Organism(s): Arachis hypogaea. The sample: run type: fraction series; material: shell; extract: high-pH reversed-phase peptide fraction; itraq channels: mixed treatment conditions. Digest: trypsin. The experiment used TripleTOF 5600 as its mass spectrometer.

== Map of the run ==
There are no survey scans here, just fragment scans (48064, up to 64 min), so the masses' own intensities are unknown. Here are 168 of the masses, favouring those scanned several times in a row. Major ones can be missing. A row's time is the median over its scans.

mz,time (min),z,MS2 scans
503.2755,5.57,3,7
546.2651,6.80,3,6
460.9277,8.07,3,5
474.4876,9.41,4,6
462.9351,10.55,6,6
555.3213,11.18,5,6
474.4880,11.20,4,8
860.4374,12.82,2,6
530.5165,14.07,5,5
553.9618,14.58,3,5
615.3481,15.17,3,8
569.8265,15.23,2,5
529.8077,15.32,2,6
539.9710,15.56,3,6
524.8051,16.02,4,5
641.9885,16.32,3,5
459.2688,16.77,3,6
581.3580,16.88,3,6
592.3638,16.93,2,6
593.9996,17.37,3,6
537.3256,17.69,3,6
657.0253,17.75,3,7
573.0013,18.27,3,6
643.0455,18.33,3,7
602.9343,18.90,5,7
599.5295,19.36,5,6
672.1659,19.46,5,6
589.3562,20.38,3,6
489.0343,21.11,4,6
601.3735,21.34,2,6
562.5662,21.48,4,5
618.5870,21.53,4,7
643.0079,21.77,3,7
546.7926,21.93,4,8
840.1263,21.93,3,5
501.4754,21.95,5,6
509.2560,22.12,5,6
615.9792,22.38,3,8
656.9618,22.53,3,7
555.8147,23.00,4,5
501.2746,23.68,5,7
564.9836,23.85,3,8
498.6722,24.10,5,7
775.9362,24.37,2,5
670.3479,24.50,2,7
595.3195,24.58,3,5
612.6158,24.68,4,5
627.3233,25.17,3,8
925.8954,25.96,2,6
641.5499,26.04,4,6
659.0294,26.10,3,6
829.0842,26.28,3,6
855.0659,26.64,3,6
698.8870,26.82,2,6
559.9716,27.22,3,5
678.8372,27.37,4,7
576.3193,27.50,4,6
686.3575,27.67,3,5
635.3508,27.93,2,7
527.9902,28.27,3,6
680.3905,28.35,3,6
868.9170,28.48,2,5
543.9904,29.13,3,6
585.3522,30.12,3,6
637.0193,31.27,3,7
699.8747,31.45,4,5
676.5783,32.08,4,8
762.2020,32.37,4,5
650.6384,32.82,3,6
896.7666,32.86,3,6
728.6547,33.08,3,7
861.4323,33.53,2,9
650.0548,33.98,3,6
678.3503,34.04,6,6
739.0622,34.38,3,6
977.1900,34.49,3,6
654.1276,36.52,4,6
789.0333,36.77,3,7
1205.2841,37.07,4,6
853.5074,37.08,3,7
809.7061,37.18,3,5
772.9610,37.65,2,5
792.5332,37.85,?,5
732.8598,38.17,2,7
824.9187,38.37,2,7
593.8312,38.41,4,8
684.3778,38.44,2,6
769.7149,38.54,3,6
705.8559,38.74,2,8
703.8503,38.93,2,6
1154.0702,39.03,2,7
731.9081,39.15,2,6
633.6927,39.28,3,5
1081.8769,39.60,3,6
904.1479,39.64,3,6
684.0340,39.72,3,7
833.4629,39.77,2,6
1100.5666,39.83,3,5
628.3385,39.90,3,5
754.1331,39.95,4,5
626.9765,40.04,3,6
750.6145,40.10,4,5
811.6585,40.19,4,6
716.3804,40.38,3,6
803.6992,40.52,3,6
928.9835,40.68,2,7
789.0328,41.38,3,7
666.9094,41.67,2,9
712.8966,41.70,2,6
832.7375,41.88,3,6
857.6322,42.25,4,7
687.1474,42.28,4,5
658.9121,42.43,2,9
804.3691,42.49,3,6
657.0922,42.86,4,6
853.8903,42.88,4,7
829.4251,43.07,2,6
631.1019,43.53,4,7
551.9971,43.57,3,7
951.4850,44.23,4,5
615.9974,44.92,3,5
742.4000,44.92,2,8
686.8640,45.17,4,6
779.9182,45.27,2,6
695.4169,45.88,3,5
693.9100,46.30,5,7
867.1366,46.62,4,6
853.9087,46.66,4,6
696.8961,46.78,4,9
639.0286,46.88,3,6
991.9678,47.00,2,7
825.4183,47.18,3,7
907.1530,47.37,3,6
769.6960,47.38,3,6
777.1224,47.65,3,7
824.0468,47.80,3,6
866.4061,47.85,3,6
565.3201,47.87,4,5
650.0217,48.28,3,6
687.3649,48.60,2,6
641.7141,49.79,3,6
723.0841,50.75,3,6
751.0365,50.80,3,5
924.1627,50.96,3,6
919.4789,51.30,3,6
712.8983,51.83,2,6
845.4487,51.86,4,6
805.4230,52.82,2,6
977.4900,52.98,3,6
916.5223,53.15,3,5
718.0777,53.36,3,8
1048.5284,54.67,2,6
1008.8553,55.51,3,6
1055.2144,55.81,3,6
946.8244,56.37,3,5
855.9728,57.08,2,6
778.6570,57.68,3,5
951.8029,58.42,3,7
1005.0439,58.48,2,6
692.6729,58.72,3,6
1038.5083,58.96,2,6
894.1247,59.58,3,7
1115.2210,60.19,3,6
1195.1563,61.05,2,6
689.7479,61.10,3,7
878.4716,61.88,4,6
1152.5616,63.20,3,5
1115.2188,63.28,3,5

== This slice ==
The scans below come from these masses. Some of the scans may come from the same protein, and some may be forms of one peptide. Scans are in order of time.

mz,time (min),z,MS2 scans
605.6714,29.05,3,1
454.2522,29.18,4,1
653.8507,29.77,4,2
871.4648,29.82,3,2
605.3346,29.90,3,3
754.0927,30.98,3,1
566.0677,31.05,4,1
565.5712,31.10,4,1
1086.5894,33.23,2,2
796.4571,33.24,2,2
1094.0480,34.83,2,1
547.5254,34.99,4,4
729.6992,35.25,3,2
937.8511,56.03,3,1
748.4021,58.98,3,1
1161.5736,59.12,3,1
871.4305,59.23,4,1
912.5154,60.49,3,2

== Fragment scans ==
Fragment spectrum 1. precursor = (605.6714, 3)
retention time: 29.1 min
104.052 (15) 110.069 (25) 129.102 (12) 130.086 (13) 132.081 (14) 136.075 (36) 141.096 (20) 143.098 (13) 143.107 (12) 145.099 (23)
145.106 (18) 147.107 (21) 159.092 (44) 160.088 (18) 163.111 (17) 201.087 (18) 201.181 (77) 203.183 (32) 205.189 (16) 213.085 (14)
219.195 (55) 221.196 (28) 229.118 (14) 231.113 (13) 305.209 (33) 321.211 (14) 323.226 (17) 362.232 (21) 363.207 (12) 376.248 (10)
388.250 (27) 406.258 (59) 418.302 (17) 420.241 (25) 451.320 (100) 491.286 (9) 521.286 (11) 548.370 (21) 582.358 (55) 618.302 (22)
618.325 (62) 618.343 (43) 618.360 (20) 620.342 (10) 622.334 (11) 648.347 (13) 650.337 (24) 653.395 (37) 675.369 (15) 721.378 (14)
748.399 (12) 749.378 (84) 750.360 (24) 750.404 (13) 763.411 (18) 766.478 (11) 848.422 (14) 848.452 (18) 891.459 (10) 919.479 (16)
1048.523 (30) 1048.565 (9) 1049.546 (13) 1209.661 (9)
Rank 1: [+304.2054]-TPDMVAEIAMK[+304.2054] as its M+1 isotope [0.99]
Source protein: Mesoderm development candidate 2 (Ahy_B04g071848, A0A444ZLT5)
Fragment assignments: 451.320 y_1+ | 749.378 b_4+ | 406.258 b_1+ | 582.358 y_2+ | 618.343 b_3+ | 653.395 y_3+ | 1048.523 b_7+ | 848.452 b_5+ | 919.479 b_6+ | 104.052 imm. M | 766.478 y_4+

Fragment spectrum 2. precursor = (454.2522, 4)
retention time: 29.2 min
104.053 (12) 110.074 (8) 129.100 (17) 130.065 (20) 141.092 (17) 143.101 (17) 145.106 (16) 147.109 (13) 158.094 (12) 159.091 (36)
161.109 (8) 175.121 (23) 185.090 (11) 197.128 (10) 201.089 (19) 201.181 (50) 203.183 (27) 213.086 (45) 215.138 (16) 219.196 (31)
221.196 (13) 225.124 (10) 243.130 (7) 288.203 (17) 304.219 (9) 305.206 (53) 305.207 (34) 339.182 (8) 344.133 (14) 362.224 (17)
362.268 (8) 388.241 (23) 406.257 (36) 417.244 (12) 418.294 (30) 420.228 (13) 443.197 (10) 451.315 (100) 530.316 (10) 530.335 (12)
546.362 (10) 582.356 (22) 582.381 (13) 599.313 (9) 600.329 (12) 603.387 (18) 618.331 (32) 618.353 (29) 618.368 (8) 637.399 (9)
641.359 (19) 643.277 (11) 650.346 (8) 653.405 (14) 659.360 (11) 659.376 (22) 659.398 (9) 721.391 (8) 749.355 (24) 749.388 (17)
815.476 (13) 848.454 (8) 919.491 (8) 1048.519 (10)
Rank 1: [+304.2054]-TPDMVAEIAMK[+304.2054] [0.99]
Source protein: Mesoderm development candidate 2 (Ahy_B04g071848, A0A444ZLT5)
Fragment assignments: 451.315 y_1+ | 406.257 b_1+ | 618.331 b_3+ | 582.356 y_2+ | 749.388 b_4+ | 653.405 y_3+ | 104.053 imm. M | 600.329 b_3-H2O+ | 643.277 int(PDMVAE) | 1048.519 b_7+ | 443.197 int(PDMV) | 848.454 b_5+ | 919.491 b_6+

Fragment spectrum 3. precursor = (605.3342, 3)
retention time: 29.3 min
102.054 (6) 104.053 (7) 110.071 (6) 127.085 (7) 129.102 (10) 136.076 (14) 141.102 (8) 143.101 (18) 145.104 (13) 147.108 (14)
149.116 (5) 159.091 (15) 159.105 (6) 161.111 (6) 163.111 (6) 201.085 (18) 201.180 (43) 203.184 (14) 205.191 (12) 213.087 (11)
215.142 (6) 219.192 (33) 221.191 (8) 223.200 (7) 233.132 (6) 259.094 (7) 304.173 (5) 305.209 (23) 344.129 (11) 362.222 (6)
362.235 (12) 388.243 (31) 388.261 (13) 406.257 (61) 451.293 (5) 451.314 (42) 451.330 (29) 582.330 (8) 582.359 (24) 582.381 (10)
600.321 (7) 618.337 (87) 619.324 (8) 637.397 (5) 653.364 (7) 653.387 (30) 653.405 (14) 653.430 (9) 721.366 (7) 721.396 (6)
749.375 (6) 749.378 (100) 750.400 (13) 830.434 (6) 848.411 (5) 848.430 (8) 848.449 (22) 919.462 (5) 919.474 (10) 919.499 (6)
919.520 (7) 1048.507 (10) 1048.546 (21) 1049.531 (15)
Same neutral mass as scan 2, in a different charge state and at about the same time. Recurring here: that scan's b_1+, b_3+, b_4+, b_5+, b_6+, y_1+ and y_2+.
Rank 1: [+304.2054]-TPDMVAEIAMK[+304.2054] [0.99]
Source protein: Mesoderm development candidate 2 (Ahy_B04g071848, A0A444ZLT5)
Fragment assignments: 749.378 b_4+ | 618.337 b_3+ | 406.257 b_1+ | 451.314 y_1+ | 653.387 y_3+ | 582.359 y_2+ | 305.209 tag ion | 848.449 b_5+ | 1048.546 b_7+ | 201.085 int(AE) | 213.087 int(PD) | 919.474 b_6+ | 600.321 b_3-H2O+ | 104.053 imm. M | 830.434 b_5-H2O+ | 102.054 imm. E

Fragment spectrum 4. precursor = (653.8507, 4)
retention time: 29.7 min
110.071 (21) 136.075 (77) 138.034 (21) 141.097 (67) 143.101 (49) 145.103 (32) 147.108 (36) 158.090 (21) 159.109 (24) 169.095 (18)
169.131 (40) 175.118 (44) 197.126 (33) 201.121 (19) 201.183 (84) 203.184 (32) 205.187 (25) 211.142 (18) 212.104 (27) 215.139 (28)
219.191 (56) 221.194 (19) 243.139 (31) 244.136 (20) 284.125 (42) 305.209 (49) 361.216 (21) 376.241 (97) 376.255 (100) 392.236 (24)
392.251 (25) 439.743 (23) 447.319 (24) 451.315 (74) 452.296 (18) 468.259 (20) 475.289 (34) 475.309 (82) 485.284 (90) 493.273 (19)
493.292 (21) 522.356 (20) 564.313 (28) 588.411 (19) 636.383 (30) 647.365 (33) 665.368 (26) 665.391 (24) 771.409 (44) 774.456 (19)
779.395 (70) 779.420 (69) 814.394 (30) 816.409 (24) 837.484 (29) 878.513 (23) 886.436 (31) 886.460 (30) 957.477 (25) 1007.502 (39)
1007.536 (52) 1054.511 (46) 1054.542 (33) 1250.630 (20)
Rank 1: [+304.2054]-STATNVEIELPVPADATNPNVR [0.99]
Source protein: MHD domain-containing protein (Ahy_A03g011140, A0A445DPR4)
Fragment assignments: 485.284 y_4+ | 779.420 b_5+ | 1007.536 b_7+ | 771.409 y_7+ | 175.118 y_1+ | 284.125 int(PAD) | 475.289 b_2-H2O+ | 1054.542 y_10+ | 647.365 b_4-H2O+ | 886.436 y_8+ | 665.368 b_4+ | 957.477 y_9+ | 392.251 b_1+ | 493.292 b_2+ | 158.090 y_1-NH3+ | 468.259 y_4-NH3+ | 1250.630 y_12+

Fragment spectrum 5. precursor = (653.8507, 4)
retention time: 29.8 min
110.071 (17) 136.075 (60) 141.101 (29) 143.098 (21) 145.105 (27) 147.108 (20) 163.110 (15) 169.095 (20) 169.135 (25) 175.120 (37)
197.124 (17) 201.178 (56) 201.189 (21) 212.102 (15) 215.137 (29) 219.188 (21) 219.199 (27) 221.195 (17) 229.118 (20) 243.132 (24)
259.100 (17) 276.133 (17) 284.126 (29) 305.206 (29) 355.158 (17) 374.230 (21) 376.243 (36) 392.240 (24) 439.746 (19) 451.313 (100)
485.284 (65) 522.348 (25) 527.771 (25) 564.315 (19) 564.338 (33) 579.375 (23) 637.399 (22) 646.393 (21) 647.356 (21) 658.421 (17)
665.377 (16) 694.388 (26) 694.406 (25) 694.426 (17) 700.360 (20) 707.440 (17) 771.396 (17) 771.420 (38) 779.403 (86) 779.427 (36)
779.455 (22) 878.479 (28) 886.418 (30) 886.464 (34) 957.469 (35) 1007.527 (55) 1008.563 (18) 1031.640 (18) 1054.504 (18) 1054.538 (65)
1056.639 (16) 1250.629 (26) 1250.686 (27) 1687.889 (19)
The same precursor as scan 4 and at about the same time. Shared peaks include that scan's b_5+, b_7+, y_1+, y_4+, y_7+, y_9+, y_10+ and y_12+.
Rank 1: [+304.2054]-STATNVEIELPVPADATNPNVR [0.99]
Source protein: MHD domain-containing protein (Ahy_A03g011140, A0A445DPR4)
Fragment assignments: 1054.538 y_10+ | 485.284 y_4+ | 1007.527 b_7+ | 771.420 y_7+ | 175.120 y_1+ | 779.427 b_5+ | 957.469 y_9+ | 564.338 b_3+ | 284.126 int(PAD) | 878.479 b_6+ | 1250.629 y_12+ | 527.771 y_10++ | 392.240 b_1+ | 647.356 b_4-H2O+ | 700.360 y_6+ | 665.377 b_4+

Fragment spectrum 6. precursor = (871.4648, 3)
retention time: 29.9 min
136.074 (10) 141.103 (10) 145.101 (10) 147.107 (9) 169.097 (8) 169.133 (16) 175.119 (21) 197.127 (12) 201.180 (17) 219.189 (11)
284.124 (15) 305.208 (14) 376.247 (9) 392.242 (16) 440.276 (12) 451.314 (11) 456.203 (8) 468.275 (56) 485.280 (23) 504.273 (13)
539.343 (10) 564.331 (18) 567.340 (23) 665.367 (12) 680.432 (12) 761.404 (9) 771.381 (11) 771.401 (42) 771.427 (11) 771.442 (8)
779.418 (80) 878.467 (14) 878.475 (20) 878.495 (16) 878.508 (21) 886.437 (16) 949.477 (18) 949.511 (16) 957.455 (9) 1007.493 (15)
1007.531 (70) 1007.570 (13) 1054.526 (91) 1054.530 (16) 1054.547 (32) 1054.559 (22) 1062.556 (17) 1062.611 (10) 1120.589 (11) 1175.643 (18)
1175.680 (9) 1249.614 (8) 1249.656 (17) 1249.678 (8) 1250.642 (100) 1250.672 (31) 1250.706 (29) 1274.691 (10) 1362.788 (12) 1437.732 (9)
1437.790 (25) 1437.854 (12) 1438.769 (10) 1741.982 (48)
The same neutral mass as scan 4, at another charge and at about the same time. The peaks in common include scan 4's b_5+, b_7+, y_1+, y_4+, y_7+, y_8+, y_10+ and y_12+.
Rank 1: [+304.2054]-STATNVEIELPVPADATNPNVR [0.99]
Source protein: MHD domain-containing protein (Ahy_A03g011140, A0A445DPR4)
Fragment assignments: 1250.642 y_12+ | 779.418 b_5+ | 1007.531 b_7+ | 771.401 y_7+ | 485.280 y_4+ | 175.119 y_1+ | 564.331 b_3+ | 1249.656 b_9+ | 886.437 y_8+ | 878.495 b_6+ | 392.242 b_1+ | 1054.530 y_10+ | 284.124 int(PAD) | 665.367 b_4+ | 761.404 b_5-H2O+

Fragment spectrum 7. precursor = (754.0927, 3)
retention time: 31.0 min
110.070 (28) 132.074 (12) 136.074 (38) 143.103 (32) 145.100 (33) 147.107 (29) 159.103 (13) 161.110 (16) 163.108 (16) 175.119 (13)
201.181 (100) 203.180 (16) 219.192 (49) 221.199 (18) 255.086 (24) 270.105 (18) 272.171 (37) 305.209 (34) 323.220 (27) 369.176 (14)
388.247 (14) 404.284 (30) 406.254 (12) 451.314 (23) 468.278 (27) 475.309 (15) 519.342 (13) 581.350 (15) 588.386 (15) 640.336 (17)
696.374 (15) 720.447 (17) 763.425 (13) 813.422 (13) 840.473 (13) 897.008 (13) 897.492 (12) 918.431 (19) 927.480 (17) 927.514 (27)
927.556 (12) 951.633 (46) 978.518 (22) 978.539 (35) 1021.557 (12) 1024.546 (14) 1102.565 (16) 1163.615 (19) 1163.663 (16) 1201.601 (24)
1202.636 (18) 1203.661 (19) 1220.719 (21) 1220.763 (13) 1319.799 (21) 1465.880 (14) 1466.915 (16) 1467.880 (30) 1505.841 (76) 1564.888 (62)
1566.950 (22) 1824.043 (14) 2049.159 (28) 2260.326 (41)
Rank 1: unassigned

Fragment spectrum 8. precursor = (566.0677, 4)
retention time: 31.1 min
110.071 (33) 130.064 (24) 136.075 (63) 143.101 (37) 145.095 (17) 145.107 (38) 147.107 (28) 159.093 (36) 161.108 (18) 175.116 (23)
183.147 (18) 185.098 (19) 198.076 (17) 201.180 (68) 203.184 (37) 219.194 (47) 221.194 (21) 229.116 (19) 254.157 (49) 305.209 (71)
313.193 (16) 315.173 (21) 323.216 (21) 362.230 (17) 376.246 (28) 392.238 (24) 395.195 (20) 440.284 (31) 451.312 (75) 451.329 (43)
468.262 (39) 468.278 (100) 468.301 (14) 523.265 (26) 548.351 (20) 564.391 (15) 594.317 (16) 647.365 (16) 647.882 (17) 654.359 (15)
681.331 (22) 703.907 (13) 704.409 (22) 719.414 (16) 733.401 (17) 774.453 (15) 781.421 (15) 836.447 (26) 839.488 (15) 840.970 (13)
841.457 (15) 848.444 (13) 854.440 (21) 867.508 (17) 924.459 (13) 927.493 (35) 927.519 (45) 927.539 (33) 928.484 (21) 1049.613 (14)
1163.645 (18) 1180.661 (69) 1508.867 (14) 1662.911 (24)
Rank 1: no reliable match

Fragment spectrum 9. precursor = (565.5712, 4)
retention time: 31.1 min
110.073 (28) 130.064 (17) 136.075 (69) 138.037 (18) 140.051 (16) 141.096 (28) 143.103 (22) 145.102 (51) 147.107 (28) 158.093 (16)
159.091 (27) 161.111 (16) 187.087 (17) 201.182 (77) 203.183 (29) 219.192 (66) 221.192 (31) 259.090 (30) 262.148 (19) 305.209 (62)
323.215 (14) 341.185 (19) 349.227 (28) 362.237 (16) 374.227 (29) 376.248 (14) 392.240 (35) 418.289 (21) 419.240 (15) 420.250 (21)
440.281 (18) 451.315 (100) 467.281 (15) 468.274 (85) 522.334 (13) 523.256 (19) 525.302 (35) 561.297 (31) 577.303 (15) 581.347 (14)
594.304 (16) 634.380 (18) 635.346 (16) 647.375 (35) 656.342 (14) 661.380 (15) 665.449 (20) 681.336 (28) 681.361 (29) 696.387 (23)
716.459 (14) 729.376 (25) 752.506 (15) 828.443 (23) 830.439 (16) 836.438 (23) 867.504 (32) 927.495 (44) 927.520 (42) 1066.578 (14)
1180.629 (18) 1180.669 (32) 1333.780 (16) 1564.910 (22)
Rank 1: [+304.2054]-YINGTIIPRPPPIQYGR [0.50] or anything else [0.50]
Source protein: MORF/ORRM1/DAG-like MORF domain-containing protein (Ahy_A04g021409, A0A445DK94), if the peptide is right
Fragment assignments: 468.274 b_1+ | 136.075 imm. Y | 305.209 tag ion | 927.495 y_8+ | 647.375 y_11++ | 1180.669 y_10+ | 836.438 b_5-NH3+ | 1564.910 y_14+ | 523.256 y_4+ | 440.281 a_1+ | 158.093 y_1-NH3+ | 830.439 y_7+ | 1066.578 y_9-NH3+ | 656.342 int(PPIQYG)

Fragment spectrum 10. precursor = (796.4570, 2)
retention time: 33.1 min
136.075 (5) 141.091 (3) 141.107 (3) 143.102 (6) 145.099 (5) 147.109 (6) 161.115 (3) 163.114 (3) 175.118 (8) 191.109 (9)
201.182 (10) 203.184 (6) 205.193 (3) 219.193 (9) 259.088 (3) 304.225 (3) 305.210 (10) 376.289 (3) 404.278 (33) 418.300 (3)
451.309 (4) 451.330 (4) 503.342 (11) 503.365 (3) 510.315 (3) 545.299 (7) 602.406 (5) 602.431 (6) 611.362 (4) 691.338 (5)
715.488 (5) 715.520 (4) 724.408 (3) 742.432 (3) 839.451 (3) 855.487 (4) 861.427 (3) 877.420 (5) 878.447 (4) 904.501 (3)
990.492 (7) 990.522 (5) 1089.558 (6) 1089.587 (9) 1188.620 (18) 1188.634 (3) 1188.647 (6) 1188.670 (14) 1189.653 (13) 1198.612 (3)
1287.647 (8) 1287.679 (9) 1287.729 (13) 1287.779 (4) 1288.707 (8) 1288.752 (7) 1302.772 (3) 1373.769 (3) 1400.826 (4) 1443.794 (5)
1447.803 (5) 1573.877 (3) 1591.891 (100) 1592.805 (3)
Rank 1: [+304.2054]-VVVLWTANTER [0.99]
Source protein: inositol-3-phosphate synthase (Ahy_A03g011898, A0A444ZX63)
Fragment assignments: 1591.891 parent+ | 404.278 b_1+ | 503.342 b_2+ | 305.210 tag ion | 175.118 y_1+ | 1288.752 b_9+ | 545.299 y_9++ | 990.492 y_8+ | 1089.558 y_9+ | 691.338 y_6+ | 602.406 b_3+ | 877.420 y_7+ | 715.488 b_4+ | 1188.634 y_10+ | 376.289 a_1+

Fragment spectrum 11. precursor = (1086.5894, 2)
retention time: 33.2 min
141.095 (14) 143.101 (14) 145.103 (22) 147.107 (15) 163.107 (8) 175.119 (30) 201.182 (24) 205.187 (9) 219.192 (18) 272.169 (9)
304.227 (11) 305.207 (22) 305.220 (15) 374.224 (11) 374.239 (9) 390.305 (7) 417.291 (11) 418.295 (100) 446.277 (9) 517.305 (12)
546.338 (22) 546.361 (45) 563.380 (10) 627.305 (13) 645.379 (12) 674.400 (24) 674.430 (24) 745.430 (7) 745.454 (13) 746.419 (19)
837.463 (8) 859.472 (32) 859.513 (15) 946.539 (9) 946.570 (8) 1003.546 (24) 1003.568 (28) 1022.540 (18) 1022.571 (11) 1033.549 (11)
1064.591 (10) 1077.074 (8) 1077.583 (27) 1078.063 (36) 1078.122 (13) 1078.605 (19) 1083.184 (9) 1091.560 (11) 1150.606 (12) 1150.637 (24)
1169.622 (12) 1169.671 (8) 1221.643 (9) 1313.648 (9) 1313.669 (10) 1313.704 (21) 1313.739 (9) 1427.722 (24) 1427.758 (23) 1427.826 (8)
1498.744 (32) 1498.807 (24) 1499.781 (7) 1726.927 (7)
Rank 1: [+304.2054]-IQQANYFGSLTQASAIR [0.99]
Source protein: inositol-3-phosphate synthase (Ahy_A03g011898, A0A444ZX63)
Fragment assignments: 418.295 b_1+ | 546.361 b_2+ | 1078.063 parent-NH3++ | 1498.744 y_14+ | 175.119 y_1+ | 1077.583 parent-H2O++ | 1003.546 y_10+ | 1427.722 y_13+ | 1150.637 y_11+ | 746.419 y_7+ | 859.513 y_8+ | 745.454 b_4+ | 1169.622 b_7+ | 645.379 y_6+ | 517.305 y_5+ | 1022.571 b_6+ | 1313.669 b_9+ | 946.539 y_9+ | 446.277 y_4+ | 1726.927 b_13+ | 390.305 a_1+

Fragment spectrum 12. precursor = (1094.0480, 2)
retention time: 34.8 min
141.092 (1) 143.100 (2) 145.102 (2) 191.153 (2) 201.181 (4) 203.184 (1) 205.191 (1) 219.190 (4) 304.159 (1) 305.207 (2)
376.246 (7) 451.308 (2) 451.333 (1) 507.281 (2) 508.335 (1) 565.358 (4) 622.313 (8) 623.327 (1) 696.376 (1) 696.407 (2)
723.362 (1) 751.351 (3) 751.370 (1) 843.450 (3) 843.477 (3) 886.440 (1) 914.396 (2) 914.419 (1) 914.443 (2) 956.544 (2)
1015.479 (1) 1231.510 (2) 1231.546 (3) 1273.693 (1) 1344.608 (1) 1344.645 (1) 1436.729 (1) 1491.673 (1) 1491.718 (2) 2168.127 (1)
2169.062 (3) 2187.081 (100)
Rank 1: [+304.2054]-AMDEYTSEIFMGGK[+304.2054] [0.99]
Source protein: inositol-3-phosphate synthase (Ahy_A03g011898, A0A444ZX63)
Fragment assignments: 2187.081 parent+ | 622.313 b_3+ | 376.246 b_1+ | 565.358 y_3+ | 843.477 y_5+ | 1231.546 b_8+ | 751.351 b_4+ | 507.281 b_2+ | 696.407 y_4+ | 956.544 y_6+ | 1491.718 b_10+ | 1344.645 b_9+ | 1436.729 y_10+ | 508.335 y_2+ | 723.362 a_4+ | 1273.693 y_9+ | 1015.479 b_6+ | 914.419 b_5+

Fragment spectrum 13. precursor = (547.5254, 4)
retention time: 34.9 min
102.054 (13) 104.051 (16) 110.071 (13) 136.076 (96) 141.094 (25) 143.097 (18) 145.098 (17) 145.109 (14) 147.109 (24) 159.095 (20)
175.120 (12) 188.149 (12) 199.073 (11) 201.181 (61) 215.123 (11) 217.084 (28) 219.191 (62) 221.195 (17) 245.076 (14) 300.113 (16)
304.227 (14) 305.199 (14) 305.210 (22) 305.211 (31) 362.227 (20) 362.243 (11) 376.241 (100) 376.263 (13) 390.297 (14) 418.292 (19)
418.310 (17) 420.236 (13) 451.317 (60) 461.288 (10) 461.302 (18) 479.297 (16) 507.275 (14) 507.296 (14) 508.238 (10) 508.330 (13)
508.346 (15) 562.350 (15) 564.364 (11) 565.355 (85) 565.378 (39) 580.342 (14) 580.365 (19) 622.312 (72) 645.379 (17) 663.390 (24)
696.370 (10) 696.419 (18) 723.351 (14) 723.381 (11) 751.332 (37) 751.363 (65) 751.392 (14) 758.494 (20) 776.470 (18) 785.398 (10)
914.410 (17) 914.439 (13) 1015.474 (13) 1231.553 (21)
Same neutral mass as scan 12, at another charge and at about the same time. Recurring here: scan 12's b_3+, b_4+, b_5+, b_6+, b_8+, y_2+ and y_3+.
Rank 1: [+304.2054]-AMDEYTSEIFMGGK[+304.2054] [0.99]
Source protein: inositol-3-phosphate synthase (Ahy_A03g011898, A0A444ZX63)
Fragment assignments: 136.076 imm. Y | 565.355 y_3+ | 622.312 b_3+ | 751.363 b_4+ | 451.317 y_1+ | 305.211 tag ion | 1231.553 b_8+ | 914.410 b_5+ | 104.051 imm. M | 479.297 a_2+ | 508.346 y_2+ | 507.296 b_2+ | 1015.474 b_6+ | 102.054 imm. E

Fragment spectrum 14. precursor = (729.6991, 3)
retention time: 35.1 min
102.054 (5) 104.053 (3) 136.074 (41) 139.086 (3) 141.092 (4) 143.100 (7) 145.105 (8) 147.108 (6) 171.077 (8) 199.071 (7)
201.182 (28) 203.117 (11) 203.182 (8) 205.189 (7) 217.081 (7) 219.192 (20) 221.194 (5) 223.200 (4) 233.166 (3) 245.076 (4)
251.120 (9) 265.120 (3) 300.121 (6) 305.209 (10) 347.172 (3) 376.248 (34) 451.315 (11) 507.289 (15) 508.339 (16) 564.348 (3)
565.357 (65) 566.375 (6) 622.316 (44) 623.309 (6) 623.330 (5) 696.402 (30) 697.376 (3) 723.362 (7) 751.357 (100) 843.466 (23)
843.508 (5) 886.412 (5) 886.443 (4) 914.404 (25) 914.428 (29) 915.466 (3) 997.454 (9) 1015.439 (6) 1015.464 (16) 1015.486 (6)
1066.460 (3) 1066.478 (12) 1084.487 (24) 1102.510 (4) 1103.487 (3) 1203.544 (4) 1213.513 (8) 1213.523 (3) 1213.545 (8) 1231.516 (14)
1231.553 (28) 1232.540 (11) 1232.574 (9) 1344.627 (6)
Same neutral mass as scan 13, in a different charge state and at about the same time. The peaks in common include that scan's b_3+, b_4+, b_5+, b_6+, b_8+, y_1+, y_2+ and y_3+.
Rank 1: [+304.2054]-AMDEYTSEIFMGGK[+304.2054] [0.99]
Source protein: inositol-3-phosphate synthase (Ahy_A03g011898, A0A444ZX63)
Fragment assignments: 751.357 b_4+ | 565.357 y_3+ | 622.316 b_3+ | 136.074 imm. Y | 376.248 b_1+ | 696.402 y_4+ | 914.428 b_5+ | 1231.553 b_8+ | 1084.487 b_7-H2O+ | 843.466 y_5+ | 508.339 y_2+ | 1015.464 b_6+ | 507.289 b_2+ | 451.315 y_1+ | 305.209 tag ion | 997.454 b_6-H2O+ | 1213.545 b_8-H2O+ | 199.071 int(SE-H2O) | 217.081 int(SE) | 723.362 a_4+ | 1344.627 b_9+ | 102.054 imm. E | 245.076 int(DE) | 1203.544 a_8+ | 1102.510 b_7+ | 265.120 int(YT) | 104.053 imm. M

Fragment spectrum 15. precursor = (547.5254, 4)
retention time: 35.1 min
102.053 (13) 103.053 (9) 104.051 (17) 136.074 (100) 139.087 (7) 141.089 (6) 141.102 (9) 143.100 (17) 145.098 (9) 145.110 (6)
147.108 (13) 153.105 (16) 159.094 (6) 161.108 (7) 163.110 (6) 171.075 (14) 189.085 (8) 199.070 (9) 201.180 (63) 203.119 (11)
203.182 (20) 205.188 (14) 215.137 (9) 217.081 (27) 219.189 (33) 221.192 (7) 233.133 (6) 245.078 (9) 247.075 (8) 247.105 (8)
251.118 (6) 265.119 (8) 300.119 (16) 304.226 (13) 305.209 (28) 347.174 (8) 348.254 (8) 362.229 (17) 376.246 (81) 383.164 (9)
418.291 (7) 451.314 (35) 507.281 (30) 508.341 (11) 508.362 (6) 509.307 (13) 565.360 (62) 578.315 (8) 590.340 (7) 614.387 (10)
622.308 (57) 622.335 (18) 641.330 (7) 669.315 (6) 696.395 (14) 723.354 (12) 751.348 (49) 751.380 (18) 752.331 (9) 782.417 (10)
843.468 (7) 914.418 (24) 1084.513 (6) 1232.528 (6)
The same precursor as scan 13 and at about the same time. Shared peaks include scan 13's b_3+, b_4+, b_5+, y_1+, y_2+ and y_3+.
Rank 1: [+304.2054]-AMDEYTSEIFMGGK[+304.2054] [0.99]
Source protein: inositol-3-phosphate synthase (Ahy_A03g011898, A0A444ZX63)
Fragment assignments: 136.074 imm. Y | 376.246 b_1+ | 565.360 y_3+ | 622.308 b_3+ | 751.348 b_4+ | 451.314 y_1+ | 507.281 b_2+ | 305.209 tag ion | 217.081 int(SE) | 914.418 b_5+ | 104.051 imm. M | 171.075 int(TS-H2O) | 696.395 y_4+ | 102.053 imm. E | 723.354 a_4+ | 508.341 y_2+ | 199.070 int(SE-H2O) | 578.315 y_8-NH3++ | 189.085 int(TS) | 348.254 a_1+ | 843.468 y_5+ | 1084.513 b_7-H2O+

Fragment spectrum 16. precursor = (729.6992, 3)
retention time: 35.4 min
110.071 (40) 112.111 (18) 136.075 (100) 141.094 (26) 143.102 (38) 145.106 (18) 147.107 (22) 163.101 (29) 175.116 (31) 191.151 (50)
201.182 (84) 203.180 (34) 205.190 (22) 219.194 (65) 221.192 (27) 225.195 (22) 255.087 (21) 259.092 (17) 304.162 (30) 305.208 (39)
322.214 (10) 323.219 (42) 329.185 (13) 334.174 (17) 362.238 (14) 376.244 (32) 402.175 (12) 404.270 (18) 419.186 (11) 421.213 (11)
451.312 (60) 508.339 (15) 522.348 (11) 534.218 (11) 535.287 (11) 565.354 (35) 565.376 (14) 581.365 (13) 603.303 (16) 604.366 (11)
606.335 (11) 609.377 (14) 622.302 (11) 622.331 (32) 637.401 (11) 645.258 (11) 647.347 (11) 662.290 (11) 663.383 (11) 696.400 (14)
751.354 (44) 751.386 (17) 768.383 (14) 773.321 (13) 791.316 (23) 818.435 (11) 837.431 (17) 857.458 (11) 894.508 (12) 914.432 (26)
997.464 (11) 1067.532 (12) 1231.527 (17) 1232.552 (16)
The same precursor as scan 14 and at about the same time. Recurring here: that scan's b_3+, b_4+, b_5+, b_8+, y_1+, y_2+, y_3+ and y_4+.
Rank 1: [+304.2054]-AMDEYTSEIFMGGK[+304.2054] [0.99]
Source protein: inositol-3-phosphate synthase (Ahy_A03g011898, A0A444ZX63)
Fragment assignments: 136.075 imm. Y | 451.312 y_1+ | 751.354 b_4+ | 305.208 tag ion | 565.354 y_3+ | 376.244 b_1+ | 914.432 b_5+ | 1231.527 b_8+ | 508.339 y_2+ | 696.400 y_4+ | 622.302 b_3+ | 997.464 b_6-H2O+

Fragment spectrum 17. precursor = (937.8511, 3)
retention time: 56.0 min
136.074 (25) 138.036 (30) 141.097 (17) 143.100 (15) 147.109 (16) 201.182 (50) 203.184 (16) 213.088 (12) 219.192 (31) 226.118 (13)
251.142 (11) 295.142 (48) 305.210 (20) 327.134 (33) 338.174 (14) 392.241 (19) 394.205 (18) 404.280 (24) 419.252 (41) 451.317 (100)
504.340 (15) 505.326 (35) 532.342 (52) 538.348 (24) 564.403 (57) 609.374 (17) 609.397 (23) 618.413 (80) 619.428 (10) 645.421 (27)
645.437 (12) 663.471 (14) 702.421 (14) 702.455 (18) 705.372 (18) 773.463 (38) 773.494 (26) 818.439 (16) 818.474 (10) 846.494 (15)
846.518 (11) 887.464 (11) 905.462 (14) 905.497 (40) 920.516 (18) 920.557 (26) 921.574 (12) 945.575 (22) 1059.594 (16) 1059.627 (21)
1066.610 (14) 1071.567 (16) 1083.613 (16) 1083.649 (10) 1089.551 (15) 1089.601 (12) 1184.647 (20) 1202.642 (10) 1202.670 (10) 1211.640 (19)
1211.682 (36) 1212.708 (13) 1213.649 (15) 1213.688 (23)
Rank 1: [+304.2054]-SLLPMVNPDDIVFGGWDISK[+304.2054] [0.65] or [+304.2054]-SLLPMVNPDNIVFGGWDISK[+304.2054] as its M+1 isotope [0.25]
Source protein: a variant or close relative of inositol-3-phosphate synthase (Ahy_A03g011898, A0A444ZX63), if the peptide is right
Fragment assignments (top candidate): 451.317 y_1+ | 618.413 b_3+ | 505.326 b_2+ | 538.348 y_2+ | 945.575 b_6+ | 1059.627 b_7+ | 305.210 tag ion | 392.241 b_1+ | 1213.649 y_8+ | 846.518 b_5+

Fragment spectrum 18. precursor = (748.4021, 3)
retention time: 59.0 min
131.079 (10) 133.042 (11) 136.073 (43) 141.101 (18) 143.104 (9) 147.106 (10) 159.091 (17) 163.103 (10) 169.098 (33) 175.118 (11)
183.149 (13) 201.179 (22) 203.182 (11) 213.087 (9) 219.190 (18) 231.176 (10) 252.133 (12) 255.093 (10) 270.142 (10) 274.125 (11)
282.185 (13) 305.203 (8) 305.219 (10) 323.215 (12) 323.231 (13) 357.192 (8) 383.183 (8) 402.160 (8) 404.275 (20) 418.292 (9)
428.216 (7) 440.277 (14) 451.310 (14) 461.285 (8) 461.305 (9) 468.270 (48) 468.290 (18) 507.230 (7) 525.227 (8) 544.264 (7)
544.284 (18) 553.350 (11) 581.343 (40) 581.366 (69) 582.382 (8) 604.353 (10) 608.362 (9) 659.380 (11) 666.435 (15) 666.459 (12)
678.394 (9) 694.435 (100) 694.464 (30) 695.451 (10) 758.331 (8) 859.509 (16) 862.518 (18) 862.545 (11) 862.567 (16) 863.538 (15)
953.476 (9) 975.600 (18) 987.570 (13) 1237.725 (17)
Rank 1: [+304.2054]-YLLPALFDPATSAC[+57.0215]STLV [0.90]
Source protein: Protein EXORDIUM (Ahy_A07g033495, A0A445C9I2)
Fragment assignments: 694.435 b_3+ | 581.366 b_2+ | 468.270 b_1+ | 136.073 imm. Y | 975.600 b_6+ | 1237.725 b_8+ | 440.277 a_1+ | 252.133 int(PAT-H2O) | 666.459 a_3+ | 862.545 b_5+ | 133.042 imm. C(cam) | 270.142 int(PAT) | 428.216 int(PATSA)

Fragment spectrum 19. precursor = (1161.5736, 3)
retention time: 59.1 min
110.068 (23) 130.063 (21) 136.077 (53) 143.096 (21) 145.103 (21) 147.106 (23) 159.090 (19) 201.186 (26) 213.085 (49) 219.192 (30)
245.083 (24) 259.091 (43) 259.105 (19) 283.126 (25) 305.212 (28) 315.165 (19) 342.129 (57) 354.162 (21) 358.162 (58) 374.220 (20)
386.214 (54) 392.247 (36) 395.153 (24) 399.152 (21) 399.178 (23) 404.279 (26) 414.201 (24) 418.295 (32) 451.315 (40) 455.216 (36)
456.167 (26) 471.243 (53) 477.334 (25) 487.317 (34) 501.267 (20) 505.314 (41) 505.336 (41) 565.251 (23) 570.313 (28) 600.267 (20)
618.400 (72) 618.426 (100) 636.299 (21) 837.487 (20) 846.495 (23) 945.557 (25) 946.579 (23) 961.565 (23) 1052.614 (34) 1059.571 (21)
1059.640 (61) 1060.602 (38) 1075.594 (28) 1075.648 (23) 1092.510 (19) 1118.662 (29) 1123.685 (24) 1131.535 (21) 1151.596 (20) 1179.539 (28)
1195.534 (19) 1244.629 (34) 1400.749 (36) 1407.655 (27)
Rank 1: [+304.2054]-SLLPMVNPDEIVFGGWDISNMNLADAM[+15.9949]GR [0.70] or [+304.2054]-SLLPMVNPDEIVFGGWDISNM[+15.9949]NLADAMGR [0.15] or anything else [0.15]
Source protein: inositol-3-phosphate synthase (Ahy_A03g011898, A0A444ZX63)
Fragment assignments (top candidate): 618.426 b_3+ | 1059.640 b_7+ | 386.214 y_4-CH4SO+ | 505.336 b_2+ | 1400.749 b_10+ | 392.247 b_1+ | 487.317 b_2-H2O+ | 305.212 tag ion | 477.334 a_2+ | 945.557 b_6+ | 283.126 y_5++ | 565.251 y_5+ | 846.495 b_5+ | 1131.535 y_11-CH4SO+ | 159.090 imm. W | 1195.534 y_11+

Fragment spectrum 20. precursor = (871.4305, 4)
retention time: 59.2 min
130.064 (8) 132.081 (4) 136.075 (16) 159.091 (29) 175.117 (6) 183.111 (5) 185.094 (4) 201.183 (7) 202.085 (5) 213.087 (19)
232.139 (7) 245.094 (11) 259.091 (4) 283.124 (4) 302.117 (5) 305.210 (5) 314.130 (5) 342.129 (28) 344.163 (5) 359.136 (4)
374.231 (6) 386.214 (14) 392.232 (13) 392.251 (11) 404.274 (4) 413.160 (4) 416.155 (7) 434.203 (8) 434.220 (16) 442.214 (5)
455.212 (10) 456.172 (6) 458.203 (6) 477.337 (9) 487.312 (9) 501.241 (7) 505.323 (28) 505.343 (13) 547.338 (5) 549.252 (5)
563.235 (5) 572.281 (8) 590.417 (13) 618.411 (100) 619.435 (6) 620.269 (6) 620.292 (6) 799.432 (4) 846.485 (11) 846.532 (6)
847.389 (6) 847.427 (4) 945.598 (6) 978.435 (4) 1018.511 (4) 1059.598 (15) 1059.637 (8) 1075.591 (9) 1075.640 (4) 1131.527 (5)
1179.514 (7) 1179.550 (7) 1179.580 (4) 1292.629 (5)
Rank 1: [+304.2054]-SLLPM[+15.9949]VNPDEIVFGGWDISNMNLADAMGR [0.80] or [+304.2054]-SLLPMVNPDEIVFGGWDISNM[+15.9949]NLADAMGR [0.05]
Source protein: inositol-3-phosphate synthase (Ahy_A03g011898, A0A444ZX63)
Fragment assignments (top candidate): 618.411 b_3+ | 159.091 imm. W | 505.323 b_2+ | 342.129 int(PDE) | 213.087 int(PD) | 434.220 y_4+ | 590.417 a_3+ | 392.251 b_1+ | 245.094 int(PM[+15.9949]) | 455.212 int(PDEI) | 487.312 b_2-H2O+ | 477.337 a_2+ | 416.155 int(GGWD) | 1179.514 y_11+ | 232.139 y_2+ | 620.292 y_6+ | 456.172 int(NPDE) | 458.203 int(PM[+15.9949]VN) | 175.117 y_1+ | 344.163 int(PM[+15.9949]V) | 305.210 tag ion | 1292.629 y_12+ | 549.252 y_5+ | 359.136 int(GWD) | 978.435 y_9+

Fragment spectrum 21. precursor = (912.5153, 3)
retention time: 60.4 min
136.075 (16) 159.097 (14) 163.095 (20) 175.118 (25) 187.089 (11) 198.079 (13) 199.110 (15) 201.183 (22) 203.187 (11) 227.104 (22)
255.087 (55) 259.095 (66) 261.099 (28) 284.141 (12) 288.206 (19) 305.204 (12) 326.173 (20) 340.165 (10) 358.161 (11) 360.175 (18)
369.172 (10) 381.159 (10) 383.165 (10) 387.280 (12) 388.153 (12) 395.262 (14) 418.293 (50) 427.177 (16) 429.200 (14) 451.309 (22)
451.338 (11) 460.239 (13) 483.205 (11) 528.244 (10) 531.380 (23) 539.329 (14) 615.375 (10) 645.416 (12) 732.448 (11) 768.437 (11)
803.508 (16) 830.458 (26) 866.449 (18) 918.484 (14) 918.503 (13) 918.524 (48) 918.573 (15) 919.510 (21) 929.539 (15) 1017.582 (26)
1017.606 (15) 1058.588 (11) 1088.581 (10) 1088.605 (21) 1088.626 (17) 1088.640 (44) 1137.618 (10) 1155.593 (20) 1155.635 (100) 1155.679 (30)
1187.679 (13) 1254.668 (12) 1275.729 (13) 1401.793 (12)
Rank 1: [+304.2054]-ILNSADVAVFFVPEVSQLDLVR [0.99]
Source protein: DUF1995 domain-containing protein (Ahy_B08g093151, A0A444Y5E5)
Fragment assignments: 1155.635 y_10+ | 418.293 b_1+ | 918.524 b_6+ | 830.458 y_7+ | 1017.582 b_7+ | 175.118 y_1+ | 531.380 b_2+ | 1088.626 b_8+ | 803.508 b_5+ | 929.539 y_8+ | 1187.679 b_9+ | 645.416 b_3+ | 1401.793 y_12+ | 732.448 b_4+ | 1058.588 y_9+ | 615.375 y_5+ | 1137.618 y_10-H2O+

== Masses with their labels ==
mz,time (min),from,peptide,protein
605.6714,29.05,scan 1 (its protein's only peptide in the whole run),[+304.2054]-TPDMVAEIAMK[+304.2054] as its M+1 isotope,Mesoderm development candidate 2 (A0A444ZLT5) (rests on one peptide)
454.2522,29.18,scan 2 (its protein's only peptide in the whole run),[+304.2054]-TPDMVAEIAMK[+304.2054],Mesoderm development candidate 2 (A0A444ZLT5) (rests on one peptide)
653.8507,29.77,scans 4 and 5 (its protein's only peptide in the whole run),[+304.2054]-STATNVEIELPVPADATNPNVR,MHD domain-containing protein (A0A445DPR4) (rests on one peptide)
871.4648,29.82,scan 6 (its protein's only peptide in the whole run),[+304.2054]-STATNVEIELPVPADATNPNVR,MHD domain-containing protein (A0A445DPR4) (rests on one peptide)
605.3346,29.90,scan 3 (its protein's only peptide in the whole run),[+304.2054]-TPDMVAEIAMK[+304.2054],Mesoderm development candidate 2 (A0A444ZLT5) (rests on one peptide)
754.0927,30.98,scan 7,unassigned,-
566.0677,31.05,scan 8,unassigned,-
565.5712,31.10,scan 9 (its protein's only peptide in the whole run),[+304.2054]-YINGTIIPRPPPIQYGR (only a guess),"MORF/ORRM1/DAG-like MORF domain-containing protein (A0A445DK94), if the peptide is right (rests on one peptide)"
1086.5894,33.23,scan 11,[+304.2054]-IQQANYFGSLTQASAIR,inositol-3-phosphate synthase (A0A444ZX63)
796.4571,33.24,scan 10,[+304.2054]-VVVLWTANTER,inositol-3-phosphate synthase (A0A444ZX63)
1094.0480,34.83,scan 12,[+304.2054]-AMDEYTSEIFMGGK[+304.2054],inositol-3-phosphate synthase (A0A444ZX63)
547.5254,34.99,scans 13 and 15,[+304.2054]-AMDEYTSEIFMGGK[+304.2054],inositol-3-phosphate synthase (A0A444ZX63)
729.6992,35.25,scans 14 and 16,[+304.2054]-AMDEYTSEIFMGGK[+304.2054],inositol-3-phosphate synthase (A0A444ZX63)
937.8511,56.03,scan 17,[+304.2054]-SLLPMVNPDDIVFGGWDISK[+304.2054] (uncertain),"a variant or close relative of inositol-3-phosphate synthase (A0A444ZX63), if the peptide is right"
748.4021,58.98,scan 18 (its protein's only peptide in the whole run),[+304.2054]-YLLPALFDPATSAC[+57.0215]STLV,Protein EXORDIUM (A0A445C9I2) (rests on one peptide)
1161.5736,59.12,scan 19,[+304.2054]-SLLPMVNPDEIVFGGWDISNMNLADAM[+15.9949]GR (site uncertain),inositol-3-phosphate synthase (A0A444ZX63)
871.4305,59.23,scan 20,[+304.2054]-SLLPM[+15.9949]VNPDEIVFGGWDISNMNLADAMGR (site uncertain),inositol-3-phosphate synthase (A0A444ZX63)
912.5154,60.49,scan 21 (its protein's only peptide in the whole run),[+304.2054]-ILNSADVAVFFVPEVSQLDLVR,DUF1995 domain-containing protein (A0A444Y5E5) (rests on one peptide)

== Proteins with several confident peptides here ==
- Scans 10, 11, 12, 13, 14, 15, 16, 19 and 20: 4 peptides of inositol-3-phosphate synthase (Ahy_A03g011898, A0A444ZX63). These scans cover residues 96-112, 127-155, 225-235 and 398-411 of its 510 residues. Scan 17 may belong here too.